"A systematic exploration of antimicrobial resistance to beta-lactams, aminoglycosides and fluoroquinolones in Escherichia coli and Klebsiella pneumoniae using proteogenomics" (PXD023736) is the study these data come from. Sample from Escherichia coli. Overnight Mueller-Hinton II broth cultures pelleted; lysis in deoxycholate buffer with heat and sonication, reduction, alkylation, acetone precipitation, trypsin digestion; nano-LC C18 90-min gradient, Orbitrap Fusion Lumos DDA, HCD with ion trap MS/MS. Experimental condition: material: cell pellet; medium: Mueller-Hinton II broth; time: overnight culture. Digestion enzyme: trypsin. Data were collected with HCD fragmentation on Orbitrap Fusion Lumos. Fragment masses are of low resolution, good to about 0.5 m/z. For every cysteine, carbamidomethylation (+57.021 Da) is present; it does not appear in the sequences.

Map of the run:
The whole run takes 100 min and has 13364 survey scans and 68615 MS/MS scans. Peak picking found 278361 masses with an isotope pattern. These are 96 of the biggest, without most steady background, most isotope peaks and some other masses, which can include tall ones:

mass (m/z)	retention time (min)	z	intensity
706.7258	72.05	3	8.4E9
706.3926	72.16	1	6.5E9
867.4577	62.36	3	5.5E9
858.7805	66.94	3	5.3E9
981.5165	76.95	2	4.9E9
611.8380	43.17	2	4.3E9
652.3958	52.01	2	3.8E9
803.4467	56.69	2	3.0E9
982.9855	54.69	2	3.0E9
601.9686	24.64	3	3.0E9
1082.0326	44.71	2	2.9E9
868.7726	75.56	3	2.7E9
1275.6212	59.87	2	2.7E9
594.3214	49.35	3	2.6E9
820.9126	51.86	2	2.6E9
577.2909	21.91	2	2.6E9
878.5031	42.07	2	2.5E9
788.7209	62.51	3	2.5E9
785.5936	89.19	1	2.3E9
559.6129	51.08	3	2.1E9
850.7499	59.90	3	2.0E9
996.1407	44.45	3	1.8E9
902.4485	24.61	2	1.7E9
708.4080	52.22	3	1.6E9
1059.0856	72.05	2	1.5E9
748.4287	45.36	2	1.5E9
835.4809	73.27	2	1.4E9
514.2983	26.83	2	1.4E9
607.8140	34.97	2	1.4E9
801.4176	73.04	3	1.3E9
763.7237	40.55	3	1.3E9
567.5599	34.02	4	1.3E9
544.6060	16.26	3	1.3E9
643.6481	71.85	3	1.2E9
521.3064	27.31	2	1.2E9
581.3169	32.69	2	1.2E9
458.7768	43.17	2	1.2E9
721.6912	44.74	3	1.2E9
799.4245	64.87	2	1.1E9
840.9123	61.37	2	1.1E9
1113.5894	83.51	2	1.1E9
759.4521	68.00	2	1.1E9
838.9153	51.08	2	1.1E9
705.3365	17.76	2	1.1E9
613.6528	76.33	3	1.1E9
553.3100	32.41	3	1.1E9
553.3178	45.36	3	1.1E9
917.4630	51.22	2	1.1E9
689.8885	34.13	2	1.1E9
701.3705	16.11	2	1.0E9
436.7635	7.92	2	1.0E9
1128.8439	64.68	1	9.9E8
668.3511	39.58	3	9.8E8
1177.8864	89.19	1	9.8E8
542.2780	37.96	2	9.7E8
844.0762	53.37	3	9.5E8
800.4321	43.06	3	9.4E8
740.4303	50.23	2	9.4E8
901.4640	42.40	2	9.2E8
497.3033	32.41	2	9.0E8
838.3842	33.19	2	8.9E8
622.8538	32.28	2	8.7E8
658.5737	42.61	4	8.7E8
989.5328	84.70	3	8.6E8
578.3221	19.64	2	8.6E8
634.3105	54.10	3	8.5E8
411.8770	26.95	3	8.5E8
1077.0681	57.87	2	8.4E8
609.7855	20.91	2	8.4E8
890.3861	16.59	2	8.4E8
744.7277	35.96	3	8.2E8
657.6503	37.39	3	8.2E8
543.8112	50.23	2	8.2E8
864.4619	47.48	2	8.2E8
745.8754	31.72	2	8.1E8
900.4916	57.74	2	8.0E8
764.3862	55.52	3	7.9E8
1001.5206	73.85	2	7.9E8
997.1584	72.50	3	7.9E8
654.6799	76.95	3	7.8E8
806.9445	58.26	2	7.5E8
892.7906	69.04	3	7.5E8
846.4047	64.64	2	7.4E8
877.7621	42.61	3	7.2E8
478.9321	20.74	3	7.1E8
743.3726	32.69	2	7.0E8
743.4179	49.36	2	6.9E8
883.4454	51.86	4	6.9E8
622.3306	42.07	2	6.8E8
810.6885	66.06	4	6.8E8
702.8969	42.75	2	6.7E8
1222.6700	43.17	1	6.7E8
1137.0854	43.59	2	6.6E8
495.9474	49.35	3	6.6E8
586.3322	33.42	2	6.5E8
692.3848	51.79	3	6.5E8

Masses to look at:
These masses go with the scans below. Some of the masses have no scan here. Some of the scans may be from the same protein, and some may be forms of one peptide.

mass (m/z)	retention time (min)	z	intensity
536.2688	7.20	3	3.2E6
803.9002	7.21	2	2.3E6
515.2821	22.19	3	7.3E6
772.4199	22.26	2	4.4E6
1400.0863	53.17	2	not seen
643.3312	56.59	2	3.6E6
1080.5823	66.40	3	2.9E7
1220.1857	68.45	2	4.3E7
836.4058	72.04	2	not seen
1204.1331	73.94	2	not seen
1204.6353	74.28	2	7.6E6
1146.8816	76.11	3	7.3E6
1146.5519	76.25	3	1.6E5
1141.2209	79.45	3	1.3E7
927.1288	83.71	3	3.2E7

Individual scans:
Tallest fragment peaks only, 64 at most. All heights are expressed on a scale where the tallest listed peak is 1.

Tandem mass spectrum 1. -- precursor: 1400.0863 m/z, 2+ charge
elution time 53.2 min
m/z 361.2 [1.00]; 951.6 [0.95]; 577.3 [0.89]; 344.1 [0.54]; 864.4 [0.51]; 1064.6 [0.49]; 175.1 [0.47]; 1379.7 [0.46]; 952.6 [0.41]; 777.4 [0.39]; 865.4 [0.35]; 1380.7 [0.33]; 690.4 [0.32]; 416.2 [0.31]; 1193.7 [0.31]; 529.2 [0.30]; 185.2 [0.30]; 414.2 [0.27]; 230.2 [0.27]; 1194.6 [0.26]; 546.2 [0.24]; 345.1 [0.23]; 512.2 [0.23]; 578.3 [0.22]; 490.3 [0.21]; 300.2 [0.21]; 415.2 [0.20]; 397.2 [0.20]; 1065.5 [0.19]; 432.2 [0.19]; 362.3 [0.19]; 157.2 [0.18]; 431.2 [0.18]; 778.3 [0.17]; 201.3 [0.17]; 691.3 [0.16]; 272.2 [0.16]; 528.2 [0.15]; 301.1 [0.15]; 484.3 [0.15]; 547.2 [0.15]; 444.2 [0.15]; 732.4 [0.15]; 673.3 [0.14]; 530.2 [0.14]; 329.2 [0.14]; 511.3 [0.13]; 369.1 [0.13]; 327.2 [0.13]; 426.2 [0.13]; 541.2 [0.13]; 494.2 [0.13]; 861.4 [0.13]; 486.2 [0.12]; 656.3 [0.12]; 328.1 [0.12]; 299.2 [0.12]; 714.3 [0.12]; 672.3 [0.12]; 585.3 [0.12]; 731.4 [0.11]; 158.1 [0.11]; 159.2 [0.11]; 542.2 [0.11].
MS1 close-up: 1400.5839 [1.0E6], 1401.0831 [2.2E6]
Best candidate: LADNDSDGSPMDSDGEELSSSISEWR
How sure: 99%
Other candidates: nothing close
Fragment matches: 361.2: y2; 951.6: y8; 577.3: y4; 864.4: y7; 1064.6: y9; 175.1: y1; 1379.7: y12; 952.6: y8 13C; 777.4: y6; 865.4: y7 13C; 1380.7: y12 13C; 690.4: y5; 1193.7: y10 or y22^2; 529.2: b5; 185.2: b2; 414.2: b4; 512.2: b5-17; 578.3: y4 13C; 490.3: y3; 300.2: b3; 397.2: b4-17; 1065.5: y9 13C; 362.3: y2 13C; 157.2: a2 or y1-18; 778.3: y6 13C; 691.3: y5 13C; 272.2: a3; 673.3: y5-17; 530.2: b5 13C; 511.3: b5-18; 714.3: b7-17; 672.3: y5-18; 731.4: b7; 159.2: imm. W

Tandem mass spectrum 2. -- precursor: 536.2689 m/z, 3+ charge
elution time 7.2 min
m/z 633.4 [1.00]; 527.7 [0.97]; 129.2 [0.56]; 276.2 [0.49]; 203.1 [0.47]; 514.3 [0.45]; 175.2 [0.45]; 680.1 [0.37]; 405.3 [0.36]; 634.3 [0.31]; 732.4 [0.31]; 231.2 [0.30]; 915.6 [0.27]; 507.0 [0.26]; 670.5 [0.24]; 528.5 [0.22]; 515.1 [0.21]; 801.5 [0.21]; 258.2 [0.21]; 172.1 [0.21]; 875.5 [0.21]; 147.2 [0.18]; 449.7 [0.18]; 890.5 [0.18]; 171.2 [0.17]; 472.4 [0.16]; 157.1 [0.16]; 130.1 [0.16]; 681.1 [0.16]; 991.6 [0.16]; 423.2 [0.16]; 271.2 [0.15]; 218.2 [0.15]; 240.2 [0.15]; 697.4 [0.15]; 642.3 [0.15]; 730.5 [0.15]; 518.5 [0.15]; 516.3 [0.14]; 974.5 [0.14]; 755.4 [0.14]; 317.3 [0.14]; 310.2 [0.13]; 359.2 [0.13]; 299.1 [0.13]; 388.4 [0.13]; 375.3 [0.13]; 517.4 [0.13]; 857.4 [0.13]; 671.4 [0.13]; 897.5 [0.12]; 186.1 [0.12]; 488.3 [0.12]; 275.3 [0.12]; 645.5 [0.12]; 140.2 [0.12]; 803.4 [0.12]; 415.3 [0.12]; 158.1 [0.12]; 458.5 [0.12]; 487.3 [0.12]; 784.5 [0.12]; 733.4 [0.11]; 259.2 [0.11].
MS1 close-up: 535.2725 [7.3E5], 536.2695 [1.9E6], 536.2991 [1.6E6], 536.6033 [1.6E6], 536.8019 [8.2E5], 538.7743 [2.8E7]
Best candidate: TEQEKTSAVVEETR
How sure: 99%
Other candidates: nothing close
Fragment matches: 633.4: y5; 276.2: y2; 203.1: a2; 175.2: y1; 405.3: y3; 634.3: y5 13C; 732.4: y6; 231.2: b2; 258.2: y2-18; 875.5: b8; 890.5: y8; 157.1: y1-18; 991.6: y9; 974.5: b9; 317.3: y5^2; 359.2: b3; 857.4: b8-18; 803.4: y7; 733.4: y6 13C

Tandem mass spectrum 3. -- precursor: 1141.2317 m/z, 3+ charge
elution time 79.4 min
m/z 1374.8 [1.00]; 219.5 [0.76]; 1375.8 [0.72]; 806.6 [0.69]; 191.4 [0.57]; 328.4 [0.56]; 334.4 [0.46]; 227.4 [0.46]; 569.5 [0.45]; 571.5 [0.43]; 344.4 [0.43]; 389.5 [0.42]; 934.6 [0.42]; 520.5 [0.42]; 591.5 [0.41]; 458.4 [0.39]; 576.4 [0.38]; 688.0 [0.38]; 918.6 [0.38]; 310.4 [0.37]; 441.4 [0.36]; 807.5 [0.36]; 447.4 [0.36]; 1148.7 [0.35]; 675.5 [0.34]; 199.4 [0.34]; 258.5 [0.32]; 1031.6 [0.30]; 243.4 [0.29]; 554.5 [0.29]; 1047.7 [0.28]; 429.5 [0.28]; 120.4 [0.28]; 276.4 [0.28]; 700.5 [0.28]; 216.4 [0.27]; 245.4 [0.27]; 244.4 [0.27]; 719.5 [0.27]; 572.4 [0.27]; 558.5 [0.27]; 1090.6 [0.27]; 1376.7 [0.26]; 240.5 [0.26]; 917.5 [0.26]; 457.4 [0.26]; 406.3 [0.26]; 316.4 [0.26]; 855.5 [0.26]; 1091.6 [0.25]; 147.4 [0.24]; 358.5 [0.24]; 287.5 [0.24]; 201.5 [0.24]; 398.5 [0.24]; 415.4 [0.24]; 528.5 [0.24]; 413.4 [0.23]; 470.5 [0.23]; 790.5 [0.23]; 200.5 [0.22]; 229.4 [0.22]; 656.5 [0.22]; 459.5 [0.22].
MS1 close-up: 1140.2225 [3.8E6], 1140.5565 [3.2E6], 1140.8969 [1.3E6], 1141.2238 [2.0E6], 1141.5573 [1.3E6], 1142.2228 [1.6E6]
Best candidate: AFLDEVDQLSQQNISMDLPETLQSQAMLEK
How sure: 90%
Other candidates: nothing close
Fragment matches: 1374.8: y12 or b12; 219.5: b2; 806.6: y7; 191.4: a2; 389.5: y3; 934.6: y8; 520.5: y4; 591.5: y5; 576.4: b5; 688.0: y12^2 or b12^2; 918.6: b8; 807.5: y7 13C; 447.4: b4; 1148.7: y10; 675.5: b6; 1031.6: b9; 1047.7: y9; 429.5: b4-18; 120.4: imm. F; 276.4: y2; 719.5: y6; 558.5: b5-18; 917.5: y8-17; 147.4: y1; 790.5: b7

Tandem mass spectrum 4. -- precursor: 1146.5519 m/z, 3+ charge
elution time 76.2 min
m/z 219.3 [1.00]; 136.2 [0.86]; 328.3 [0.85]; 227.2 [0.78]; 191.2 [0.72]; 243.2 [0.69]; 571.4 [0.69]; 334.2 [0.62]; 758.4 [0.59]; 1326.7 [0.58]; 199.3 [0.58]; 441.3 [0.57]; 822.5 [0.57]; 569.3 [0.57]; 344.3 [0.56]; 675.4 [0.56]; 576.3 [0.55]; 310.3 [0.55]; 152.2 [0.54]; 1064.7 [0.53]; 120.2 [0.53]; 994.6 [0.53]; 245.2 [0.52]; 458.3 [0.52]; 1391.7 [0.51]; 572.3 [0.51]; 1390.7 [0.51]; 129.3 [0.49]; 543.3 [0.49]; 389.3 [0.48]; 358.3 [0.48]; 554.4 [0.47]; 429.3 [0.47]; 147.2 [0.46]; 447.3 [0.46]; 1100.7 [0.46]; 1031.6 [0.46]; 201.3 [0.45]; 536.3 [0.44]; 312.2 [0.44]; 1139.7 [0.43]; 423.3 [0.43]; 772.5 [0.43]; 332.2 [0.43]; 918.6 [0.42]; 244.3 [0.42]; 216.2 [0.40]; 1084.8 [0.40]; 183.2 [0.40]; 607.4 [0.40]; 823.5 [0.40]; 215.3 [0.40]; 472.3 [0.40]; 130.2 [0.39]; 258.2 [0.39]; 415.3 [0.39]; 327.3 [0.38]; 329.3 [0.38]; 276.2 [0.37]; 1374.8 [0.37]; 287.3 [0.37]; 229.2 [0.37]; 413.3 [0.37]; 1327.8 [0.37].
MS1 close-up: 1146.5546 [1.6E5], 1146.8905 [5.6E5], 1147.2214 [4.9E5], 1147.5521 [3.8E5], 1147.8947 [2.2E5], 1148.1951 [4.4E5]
Compared with scan 3, the neutral mass is about 15.96 Da heavier. The peaks in common include scan 3's b4, b5, b6, b8, b9, y1, y2 and y3. Moved by the same mass: scan 3's y4 to 536.3, y5 to 607.4, y7 to 822.5.
Best candidate: AFLDEVDQLSQQNISMDLPETLQSQAM(+15.99)LEK
How sure: 99%
Other candidates: nothing close
Fragment matches: 219.3: b2; 191.2: a2; 822.5: y7; 675.4: b6; 576.3: b5; 120.2: imm. F; 1391.7: y12 13C; 1390.7: y12; 389.3: y3; 147.2: y1; 447.3: b4; 1031.6: b9; 536.3: y4; 332.2: b3; 918.6: b8; 607.4: y5; 276.2: y2; 1374.8: b12

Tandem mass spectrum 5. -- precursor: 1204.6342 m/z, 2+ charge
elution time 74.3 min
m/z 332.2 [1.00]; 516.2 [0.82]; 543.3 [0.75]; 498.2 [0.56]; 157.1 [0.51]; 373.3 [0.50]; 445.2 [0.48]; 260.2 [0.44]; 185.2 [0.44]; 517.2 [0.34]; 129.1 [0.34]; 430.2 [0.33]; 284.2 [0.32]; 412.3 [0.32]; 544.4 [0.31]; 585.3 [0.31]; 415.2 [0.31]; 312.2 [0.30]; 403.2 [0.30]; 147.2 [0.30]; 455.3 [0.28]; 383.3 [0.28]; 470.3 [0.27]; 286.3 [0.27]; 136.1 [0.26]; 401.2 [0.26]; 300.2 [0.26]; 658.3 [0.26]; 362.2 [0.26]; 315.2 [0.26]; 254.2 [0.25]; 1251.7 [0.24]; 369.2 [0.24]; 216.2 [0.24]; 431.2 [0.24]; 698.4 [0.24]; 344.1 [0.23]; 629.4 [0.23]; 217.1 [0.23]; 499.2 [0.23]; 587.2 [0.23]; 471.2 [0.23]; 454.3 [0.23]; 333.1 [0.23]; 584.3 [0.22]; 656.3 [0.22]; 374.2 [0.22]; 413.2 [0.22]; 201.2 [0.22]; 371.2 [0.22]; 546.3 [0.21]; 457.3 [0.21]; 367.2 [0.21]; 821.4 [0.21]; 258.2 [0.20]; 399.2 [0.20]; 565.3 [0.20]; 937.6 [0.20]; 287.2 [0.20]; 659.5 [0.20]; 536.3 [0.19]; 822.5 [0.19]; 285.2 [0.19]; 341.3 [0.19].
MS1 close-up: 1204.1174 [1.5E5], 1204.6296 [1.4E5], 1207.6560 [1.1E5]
Best candidate: AITDDIASLSAVSQVDYDGIILK at M+1
How sure: 60%
Other candidates: AITDDIASLSAVSQ(+0.98)VDYDGIILK (confidence 15%)
Deamidation and a 13C precursor both add about 1 Da.
Fragment matches, assuming the first: 516.2: b5; 543.3: y5; 498.2: b5-18; 157.1: a2; 373.3: y3; 260.2: y2; 185.2: b2; 517.2: b5 13C; 129.1: y1-18; 544.4: y5 13C; 147.2: y1; 383.3: b4-18; 286.3: b3; 136.1: imm. Y; 401.2: b4; 658.3: y6; 629.4: b6; 499.2: b5-18 13C; 821.4: y7; 258.2: a3

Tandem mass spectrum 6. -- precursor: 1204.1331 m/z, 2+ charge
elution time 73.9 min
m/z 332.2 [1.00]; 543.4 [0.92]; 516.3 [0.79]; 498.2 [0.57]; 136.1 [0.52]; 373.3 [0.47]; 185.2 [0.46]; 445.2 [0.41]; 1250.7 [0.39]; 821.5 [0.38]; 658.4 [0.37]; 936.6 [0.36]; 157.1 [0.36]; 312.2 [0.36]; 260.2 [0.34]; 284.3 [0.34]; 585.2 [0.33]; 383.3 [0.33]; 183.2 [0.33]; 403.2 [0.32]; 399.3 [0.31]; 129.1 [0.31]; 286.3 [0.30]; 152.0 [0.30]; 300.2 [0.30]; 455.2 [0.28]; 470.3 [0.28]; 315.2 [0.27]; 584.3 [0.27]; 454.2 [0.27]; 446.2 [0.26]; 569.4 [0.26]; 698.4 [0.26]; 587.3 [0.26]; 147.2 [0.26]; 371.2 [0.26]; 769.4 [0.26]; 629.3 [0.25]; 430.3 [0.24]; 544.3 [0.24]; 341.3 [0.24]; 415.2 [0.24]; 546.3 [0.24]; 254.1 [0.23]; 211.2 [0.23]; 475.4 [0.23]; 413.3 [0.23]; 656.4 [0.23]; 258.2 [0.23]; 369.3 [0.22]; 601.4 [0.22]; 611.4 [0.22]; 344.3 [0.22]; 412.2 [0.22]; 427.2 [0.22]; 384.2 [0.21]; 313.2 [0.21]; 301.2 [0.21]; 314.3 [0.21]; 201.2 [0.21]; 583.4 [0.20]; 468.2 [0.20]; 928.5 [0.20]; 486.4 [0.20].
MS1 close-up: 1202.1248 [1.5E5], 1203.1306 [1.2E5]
Best candidate: AITDDIASLSAVSQVDYDGIILK
How sure: 99%
Other candidates: nothing close
Fragment matches: 543.4: y5; 516.3: b5; 498.2: b5-18; 136.1: imm. Y; 373.3: y3; 185.2: b2; 1250.7: y11; 821.5: y7; 658.4: y6; 936.6: y8; 157.1: a2; 260.2: y2; 383.3: b4-18; 129.1: y1-18; 286.3: b3; 147.2: y1; 769.4: b8-18; 629.3: b6; 544.3: y5 13C; 258.2: a3; 601.4: a6; 611.4: b6-18; 486.4: y4

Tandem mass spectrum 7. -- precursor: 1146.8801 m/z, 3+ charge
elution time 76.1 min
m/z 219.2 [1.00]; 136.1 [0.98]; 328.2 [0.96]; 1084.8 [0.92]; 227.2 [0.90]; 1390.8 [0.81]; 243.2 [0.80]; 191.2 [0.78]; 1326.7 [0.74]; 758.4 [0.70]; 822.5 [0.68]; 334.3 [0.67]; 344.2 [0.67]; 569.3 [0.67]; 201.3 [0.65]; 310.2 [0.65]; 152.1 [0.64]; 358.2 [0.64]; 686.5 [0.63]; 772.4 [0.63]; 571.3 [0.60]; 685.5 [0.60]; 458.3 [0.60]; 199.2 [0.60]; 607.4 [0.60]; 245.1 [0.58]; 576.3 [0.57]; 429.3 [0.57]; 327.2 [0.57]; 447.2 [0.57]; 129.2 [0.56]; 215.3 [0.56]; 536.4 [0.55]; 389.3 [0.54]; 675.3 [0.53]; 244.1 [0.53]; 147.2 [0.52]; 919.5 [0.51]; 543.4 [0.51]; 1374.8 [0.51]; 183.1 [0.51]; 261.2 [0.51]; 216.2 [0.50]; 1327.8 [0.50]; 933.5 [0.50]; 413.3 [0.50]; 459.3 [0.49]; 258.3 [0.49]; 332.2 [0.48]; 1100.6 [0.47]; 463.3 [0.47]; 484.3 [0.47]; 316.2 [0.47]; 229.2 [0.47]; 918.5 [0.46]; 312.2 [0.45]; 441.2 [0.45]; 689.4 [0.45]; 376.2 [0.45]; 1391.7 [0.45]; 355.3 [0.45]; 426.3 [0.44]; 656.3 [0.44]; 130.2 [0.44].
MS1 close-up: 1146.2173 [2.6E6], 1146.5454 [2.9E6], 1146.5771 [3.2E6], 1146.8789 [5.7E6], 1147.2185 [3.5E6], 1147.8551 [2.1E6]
Best candidate: AFLDEVDQLSQQN(+0.98)ISMDLPETLQSQAM(+15.99)LEK
How sure: 30%
Other candidates: AFLDEVDQLSQQNISMDLPETLQ(+0.98)SQAM(+15.99)LEK (confidence 15%); AFLDEVDQLSQ(+0.98)QNISMDLPETLQSQAM(+15.99)LEK (confidence 10%); AFLDEVDQLSQQ(+0.98)NISMDLPETLQSQAM(+15.99)LEK (confidence 10%)
Positional isomers that this scan does not fully resolve.
Fragment matches, assuming the first: 219.2: b2; 1390.8: y12; 191.2: a2; 822.5: y7; 607.4: y5; 576.3: b5; 447.2: b4; 129.2: y1-18; 536.4: y4; 389.3: y3; 675.3: b6; 147.2: y1; 1374.8: b12; 332.2: b3; 918.5: b8; 1391.7: y12 13C

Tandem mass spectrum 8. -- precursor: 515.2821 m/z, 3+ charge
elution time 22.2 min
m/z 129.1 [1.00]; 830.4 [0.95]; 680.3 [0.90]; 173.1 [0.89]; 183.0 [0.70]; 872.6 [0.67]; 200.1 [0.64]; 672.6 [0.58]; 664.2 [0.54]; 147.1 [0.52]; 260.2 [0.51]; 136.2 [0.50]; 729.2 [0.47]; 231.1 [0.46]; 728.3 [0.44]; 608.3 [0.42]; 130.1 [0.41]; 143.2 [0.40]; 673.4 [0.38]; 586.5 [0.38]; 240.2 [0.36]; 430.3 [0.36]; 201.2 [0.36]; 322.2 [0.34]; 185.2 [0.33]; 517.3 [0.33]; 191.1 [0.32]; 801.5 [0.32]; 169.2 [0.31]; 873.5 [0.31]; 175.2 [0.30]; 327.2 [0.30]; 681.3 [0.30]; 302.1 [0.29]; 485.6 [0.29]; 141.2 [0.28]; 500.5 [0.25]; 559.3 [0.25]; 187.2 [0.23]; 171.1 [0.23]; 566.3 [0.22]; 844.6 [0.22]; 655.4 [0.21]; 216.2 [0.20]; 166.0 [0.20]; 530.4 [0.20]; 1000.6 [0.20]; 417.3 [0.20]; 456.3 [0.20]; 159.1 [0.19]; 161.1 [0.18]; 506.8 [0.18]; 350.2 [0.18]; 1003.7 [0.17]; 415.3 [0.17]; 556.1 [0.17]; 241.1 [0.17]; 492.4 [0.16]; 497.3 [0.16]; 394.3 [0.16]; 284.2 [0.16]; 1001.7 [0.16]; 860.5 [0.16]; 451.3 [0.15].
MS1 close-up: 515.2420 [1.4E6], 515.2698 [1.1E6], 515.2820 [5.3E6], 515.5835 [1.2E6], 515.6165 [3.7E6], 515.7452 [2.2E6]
Best candidate: AQESQKAELEGIIK
How sure: 99%
Other candidates: nothing close
Fragment matches: 129.1: y1-18; 872.6: y8; 200.1: b2; 147.1: y1; 260.2: y2; 608.3: y11^2; 586.5: b11^2; 430.3: y4; 801.5: y7; 873.5: y8 13C; 559.3: y5; 187.2: y3^2; 655.4: y6-17 or b6-17; 1000.6: y9; 556.1: y10-18^2; 1001.7: y9 13C

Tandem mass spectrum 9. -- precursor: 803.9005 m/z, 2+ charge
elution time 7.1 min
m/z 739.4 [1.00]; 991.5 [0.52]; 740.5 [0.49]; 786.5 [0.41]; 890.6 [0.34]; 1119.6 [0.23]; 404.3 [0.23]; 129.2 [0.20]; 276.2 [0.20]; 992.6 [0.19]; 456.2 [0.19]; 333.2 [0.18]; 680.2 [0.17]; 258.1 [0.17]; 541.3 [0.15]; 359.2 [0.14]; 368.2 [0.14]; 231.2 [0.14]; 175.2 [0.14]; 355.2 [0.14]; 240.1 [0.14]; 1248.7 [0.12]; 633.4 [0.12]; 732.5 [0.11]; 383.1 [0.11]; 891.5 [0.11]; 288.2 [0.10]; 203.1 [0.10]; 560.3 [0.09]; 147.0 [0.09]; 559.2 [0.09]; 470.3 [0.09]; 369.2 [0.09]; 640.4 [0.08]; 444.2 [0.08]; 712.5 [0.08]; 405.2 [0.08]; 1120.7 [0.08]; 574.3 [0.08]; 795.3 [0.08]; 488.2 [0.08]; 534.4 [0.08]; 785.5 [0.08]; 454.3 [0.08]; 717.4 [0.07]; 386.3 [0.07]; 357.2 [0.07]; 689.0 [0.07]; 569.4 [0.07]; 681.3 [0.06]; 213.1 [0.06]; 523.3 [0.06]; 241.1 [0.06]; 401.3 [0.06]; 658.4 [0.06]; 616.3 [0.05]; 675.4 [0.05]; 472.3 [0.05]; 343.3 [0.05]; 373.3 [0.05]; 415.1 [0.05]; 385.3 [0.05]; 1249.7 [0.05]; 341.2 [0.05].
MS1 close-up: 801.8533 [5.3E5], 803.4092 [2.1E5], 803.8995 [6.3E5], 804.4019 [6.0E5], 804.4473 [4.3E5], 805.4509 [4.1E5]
Same neutral mass as scan 2, at another charge and at about the same time. Recurring here: that scan's b3, y1, y2, y3, y5, y6, y8 and y9.
Best candidate: TEQEKTSAVVEETR
How sure: 99%
Other candidates: nothing close
Fragment matches: 991.5: y9; 786.5: y7-17 or b7-18; 890.6: y8; 1119.6: y10; 276.2: y2; 992.6: y9 13C; 258.1: y2-18; 359.2: b3; 231.2: b2; 175.2: y1; 1248.7: y11; 633.4: y5; 732.5: y6; 891.5: y8 13C; 203.1: a2; 560.3: y10^2; 470.3: b4-18; 405.2: y3; 1120.7: y10 13C; 488.2: b4; 534.4: y4; 785.5: y7-18; 717.4: b6; 689.0: y12^2; 213.1: b2-18; 1249.7: y11 13C; 341.2: b3-18

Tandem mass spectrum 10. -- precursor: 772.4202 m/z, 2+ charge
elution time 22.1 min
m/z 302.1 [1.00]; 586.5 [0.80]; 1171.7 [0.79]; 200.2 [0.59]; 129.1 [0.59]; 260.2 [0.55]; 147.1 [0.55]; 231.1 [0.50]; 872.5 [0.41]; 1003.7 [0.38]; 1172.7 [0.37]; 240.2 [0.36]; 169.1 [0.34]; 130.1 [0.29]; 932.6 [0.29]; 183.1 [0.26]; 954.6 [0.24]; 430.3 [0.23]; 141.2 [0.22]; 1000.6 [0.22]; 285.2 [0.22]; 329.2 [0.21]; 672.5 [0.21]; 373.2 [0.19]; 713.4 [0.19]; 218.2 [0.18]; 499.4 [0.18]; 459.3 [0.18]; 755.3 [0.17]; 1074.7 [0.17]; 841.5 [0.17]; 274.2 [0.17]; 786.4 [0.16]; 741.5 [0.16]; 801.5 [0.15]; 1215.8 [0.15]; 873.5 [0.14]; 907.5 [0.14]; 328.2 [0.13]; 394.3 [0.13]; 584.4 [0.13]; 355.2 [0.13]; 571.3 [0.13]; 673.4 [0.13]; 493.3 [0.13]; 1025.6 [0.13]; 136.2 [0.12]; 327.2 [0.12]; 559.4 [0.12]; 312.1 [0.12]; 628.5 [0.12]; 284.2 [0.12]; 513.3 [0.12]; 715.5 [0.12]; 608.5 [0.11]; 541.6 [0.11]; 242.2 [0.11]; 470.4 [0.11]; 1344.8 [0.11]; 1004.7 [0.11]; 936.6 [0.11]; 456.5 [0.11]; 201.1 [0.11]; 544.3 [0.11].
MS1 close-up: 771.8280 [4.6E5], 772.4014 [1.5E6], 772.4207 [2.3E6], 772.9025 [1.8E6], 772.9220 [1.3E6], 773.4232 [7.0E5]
Same neutral mass as scan 8, at another charge and at about the same time. Recurring here: scan 8's y1, y2, y4, y5, y7, y8, y9 and y11^2.
Best candidate: AQESQKAELEGIIK
How sure: 99%
Other candidates: nothing close
Fragment matches: 586.5: b11^2; 1171.7: b11; 200.2: b2; 129.1: y1-18; 260.2: y2; 147.1: y1; 872.5: y8; 1172.7: b11 13C; 183.1: b2-17; 430.3: y4; 1000.6: y9; 329.2: b3; 672.5: y6; 373.2: y3; 801.5: y7; 1215.8: y11; 873.5: y8 13C; 493.3: b9^2; 559.4: y5; 312.1: b3-17; 715.5: a7; 608.5: y11^2; 242.2: y2-18; 1344.8: y12; 544.3: b5

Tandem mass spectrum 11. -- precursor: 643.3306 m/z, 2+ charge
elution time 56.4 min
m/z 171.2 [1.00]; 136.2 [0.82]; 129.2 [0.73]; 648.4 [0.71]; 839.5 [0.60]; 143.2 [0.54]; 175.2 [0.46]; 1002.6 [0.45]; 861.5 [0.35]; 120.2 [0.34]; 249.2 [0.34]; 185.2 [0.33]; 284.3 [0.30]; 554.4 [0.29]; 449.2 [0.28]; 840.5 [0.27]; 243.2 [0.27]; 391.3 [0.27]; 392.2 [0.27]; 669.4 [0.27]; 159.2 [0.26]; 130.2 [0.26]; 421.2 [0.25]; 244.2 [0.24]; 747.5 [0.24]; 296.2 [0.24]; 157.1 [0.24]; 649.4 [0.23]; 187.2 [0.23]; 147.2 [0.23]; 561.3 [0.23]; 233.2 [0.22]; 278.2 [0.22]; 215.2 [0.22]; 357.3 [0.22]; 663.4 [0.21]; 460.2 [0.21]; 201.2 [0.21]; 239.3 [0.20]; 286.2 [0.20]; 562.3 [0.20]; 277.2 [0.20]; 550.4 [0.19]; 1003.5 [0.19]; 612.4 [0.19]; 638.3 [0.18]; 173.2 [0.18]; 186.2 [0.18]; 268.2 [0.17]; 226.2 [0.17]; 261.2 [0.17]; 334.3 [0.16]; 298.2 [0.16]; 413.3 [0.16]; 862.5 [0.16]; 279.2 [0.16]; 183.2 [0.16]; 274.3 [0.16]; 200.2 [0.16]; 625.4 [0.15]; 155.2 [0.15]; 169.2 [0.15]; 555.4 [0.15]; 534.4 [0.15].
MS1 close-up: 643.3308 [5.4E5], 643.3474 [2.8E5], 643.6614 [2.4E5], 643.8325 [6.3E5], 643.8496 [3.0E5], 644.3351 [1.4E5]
Best candidate: (-17.03)-QALENVSTWVR
How sure: 99%
Other candidates: nothing close
Fragment matches: 648.4: y5; 175.2: y1; 861.5: y7; 159.2: imm. W; 747.5: y6; 296.2: b3; 157.1: y1-18; 649.4: y5 13C; 561.3: y4; 278.2: b3-18; 460.2: y3; 638.3: b6; 268.2: a3; 862.5: y7 13C; 183.2: b2; 274.3: y2; 155.2: a2

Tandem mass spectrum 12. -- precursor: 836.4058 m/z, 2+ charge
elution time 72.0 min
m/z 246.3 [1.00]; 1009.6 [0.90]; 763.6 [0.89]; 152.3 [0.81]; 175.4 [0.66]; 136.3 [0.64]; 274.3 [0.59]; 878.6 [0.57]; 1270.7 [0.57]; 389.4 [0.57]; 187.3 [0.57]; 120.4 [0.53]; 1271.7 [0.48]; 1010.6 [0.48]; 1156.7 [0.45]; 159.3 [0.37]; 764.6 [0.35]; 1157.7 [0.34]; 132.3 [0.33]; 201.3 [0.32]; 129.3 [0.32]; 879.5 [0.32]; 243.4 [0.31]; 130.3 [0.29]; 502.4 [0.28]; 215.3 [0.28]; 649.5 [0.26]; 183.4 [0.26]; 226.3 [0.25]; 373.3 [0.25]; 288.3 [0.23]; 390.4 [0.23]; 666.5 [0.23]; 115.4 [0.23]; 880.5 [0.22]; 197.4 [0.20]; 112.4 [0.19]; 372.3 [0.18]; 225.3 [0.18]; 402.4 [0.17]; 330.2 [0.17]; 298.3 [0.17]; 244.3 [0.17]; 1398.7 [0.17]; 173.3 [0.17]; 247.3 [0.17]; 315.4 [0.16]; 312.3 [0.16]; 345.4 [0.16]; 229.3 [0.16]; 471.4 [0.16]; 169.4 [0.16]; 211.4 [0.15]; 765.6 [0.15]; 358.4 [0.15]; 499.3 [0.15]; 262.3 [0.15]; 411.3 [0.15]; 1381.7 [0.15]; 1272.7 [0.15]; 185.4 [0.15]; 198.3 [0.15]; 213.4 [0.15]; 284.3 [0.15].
Best candidate: SWQNFMDNFITIR
How sure: 99%
Other candidates: nothing close
Fragment matches: 246.3: a2; 1009.6: y8; 763.6: y6; 175.4: y1; 274.3: b2; 878.6: y7; 1270.7: y10; 389.4: y3; 1271.7: y10 13C; 1010.6: y8 13C; 1156.7: y9; 159.3: imm. W; 764.6: y6 13C; 1157.7: y9 13C; 879.5: y7 13C; 502.4: y4; 649.5: y5; 373.3: y6-18^2; 288.3: y2; 372.3: y3-17; 402.4: b3; 1398.7: y11; 499.3: b4-17; 1381.7: y11-17

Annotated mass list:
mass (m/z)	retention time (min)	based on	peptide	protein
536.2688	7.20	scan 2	TEQEKTSAVVEETR	hemX
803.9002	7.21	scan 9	TEQEKTSAVVEETR	hemX
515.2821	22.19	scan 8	AQESQKAELEGIIK	hemX
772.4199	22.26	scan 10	AQESQKAELEGIIK	hemX
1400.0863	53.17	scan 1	LADNDSDGSPMDSDGEELSSSISEWR	hemX
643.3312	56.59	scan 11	(-17.03)-QALENVSTWVR	hemX
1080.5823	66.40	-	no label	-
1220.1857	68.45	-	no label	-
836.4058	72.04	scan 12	SWQNFMDNFITIR	hemX
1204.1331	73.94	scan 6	AITDDIASLSAVSQVDYDGIILK	hemX
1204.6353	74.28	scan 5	AITDDIASLSAVSQVDYDGIILK at M+1 (uncertain)	hemX, if the peptide is right
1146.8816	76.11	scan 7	AFLDEVDQLSQQN(+0.98)ISMDLPETLQSQAM(+15.99)LEK (only a guess)	hemX, if the peptide is right
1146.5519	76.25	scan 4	AFLDEVDQLSQQNISMDLPETLQSQAM(+15.99)LEK	hemX
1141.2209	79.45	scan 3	AFLDEVDQLSQQNISMDLPETLQSQAMLEK	hemX
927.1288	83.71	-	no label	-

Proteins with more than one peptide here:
- Scans 1, 2, 3, 4, 6, 8, 9, 10, 11 and 12: 7 peptides of Protein HemX (hemX, P09127). These scans cover residues 2-15, 82-95, 183-205, 218-243, 249-261, 304-314 and 326-355 of its 393 residues. Scans 5 and 7 may belong here too.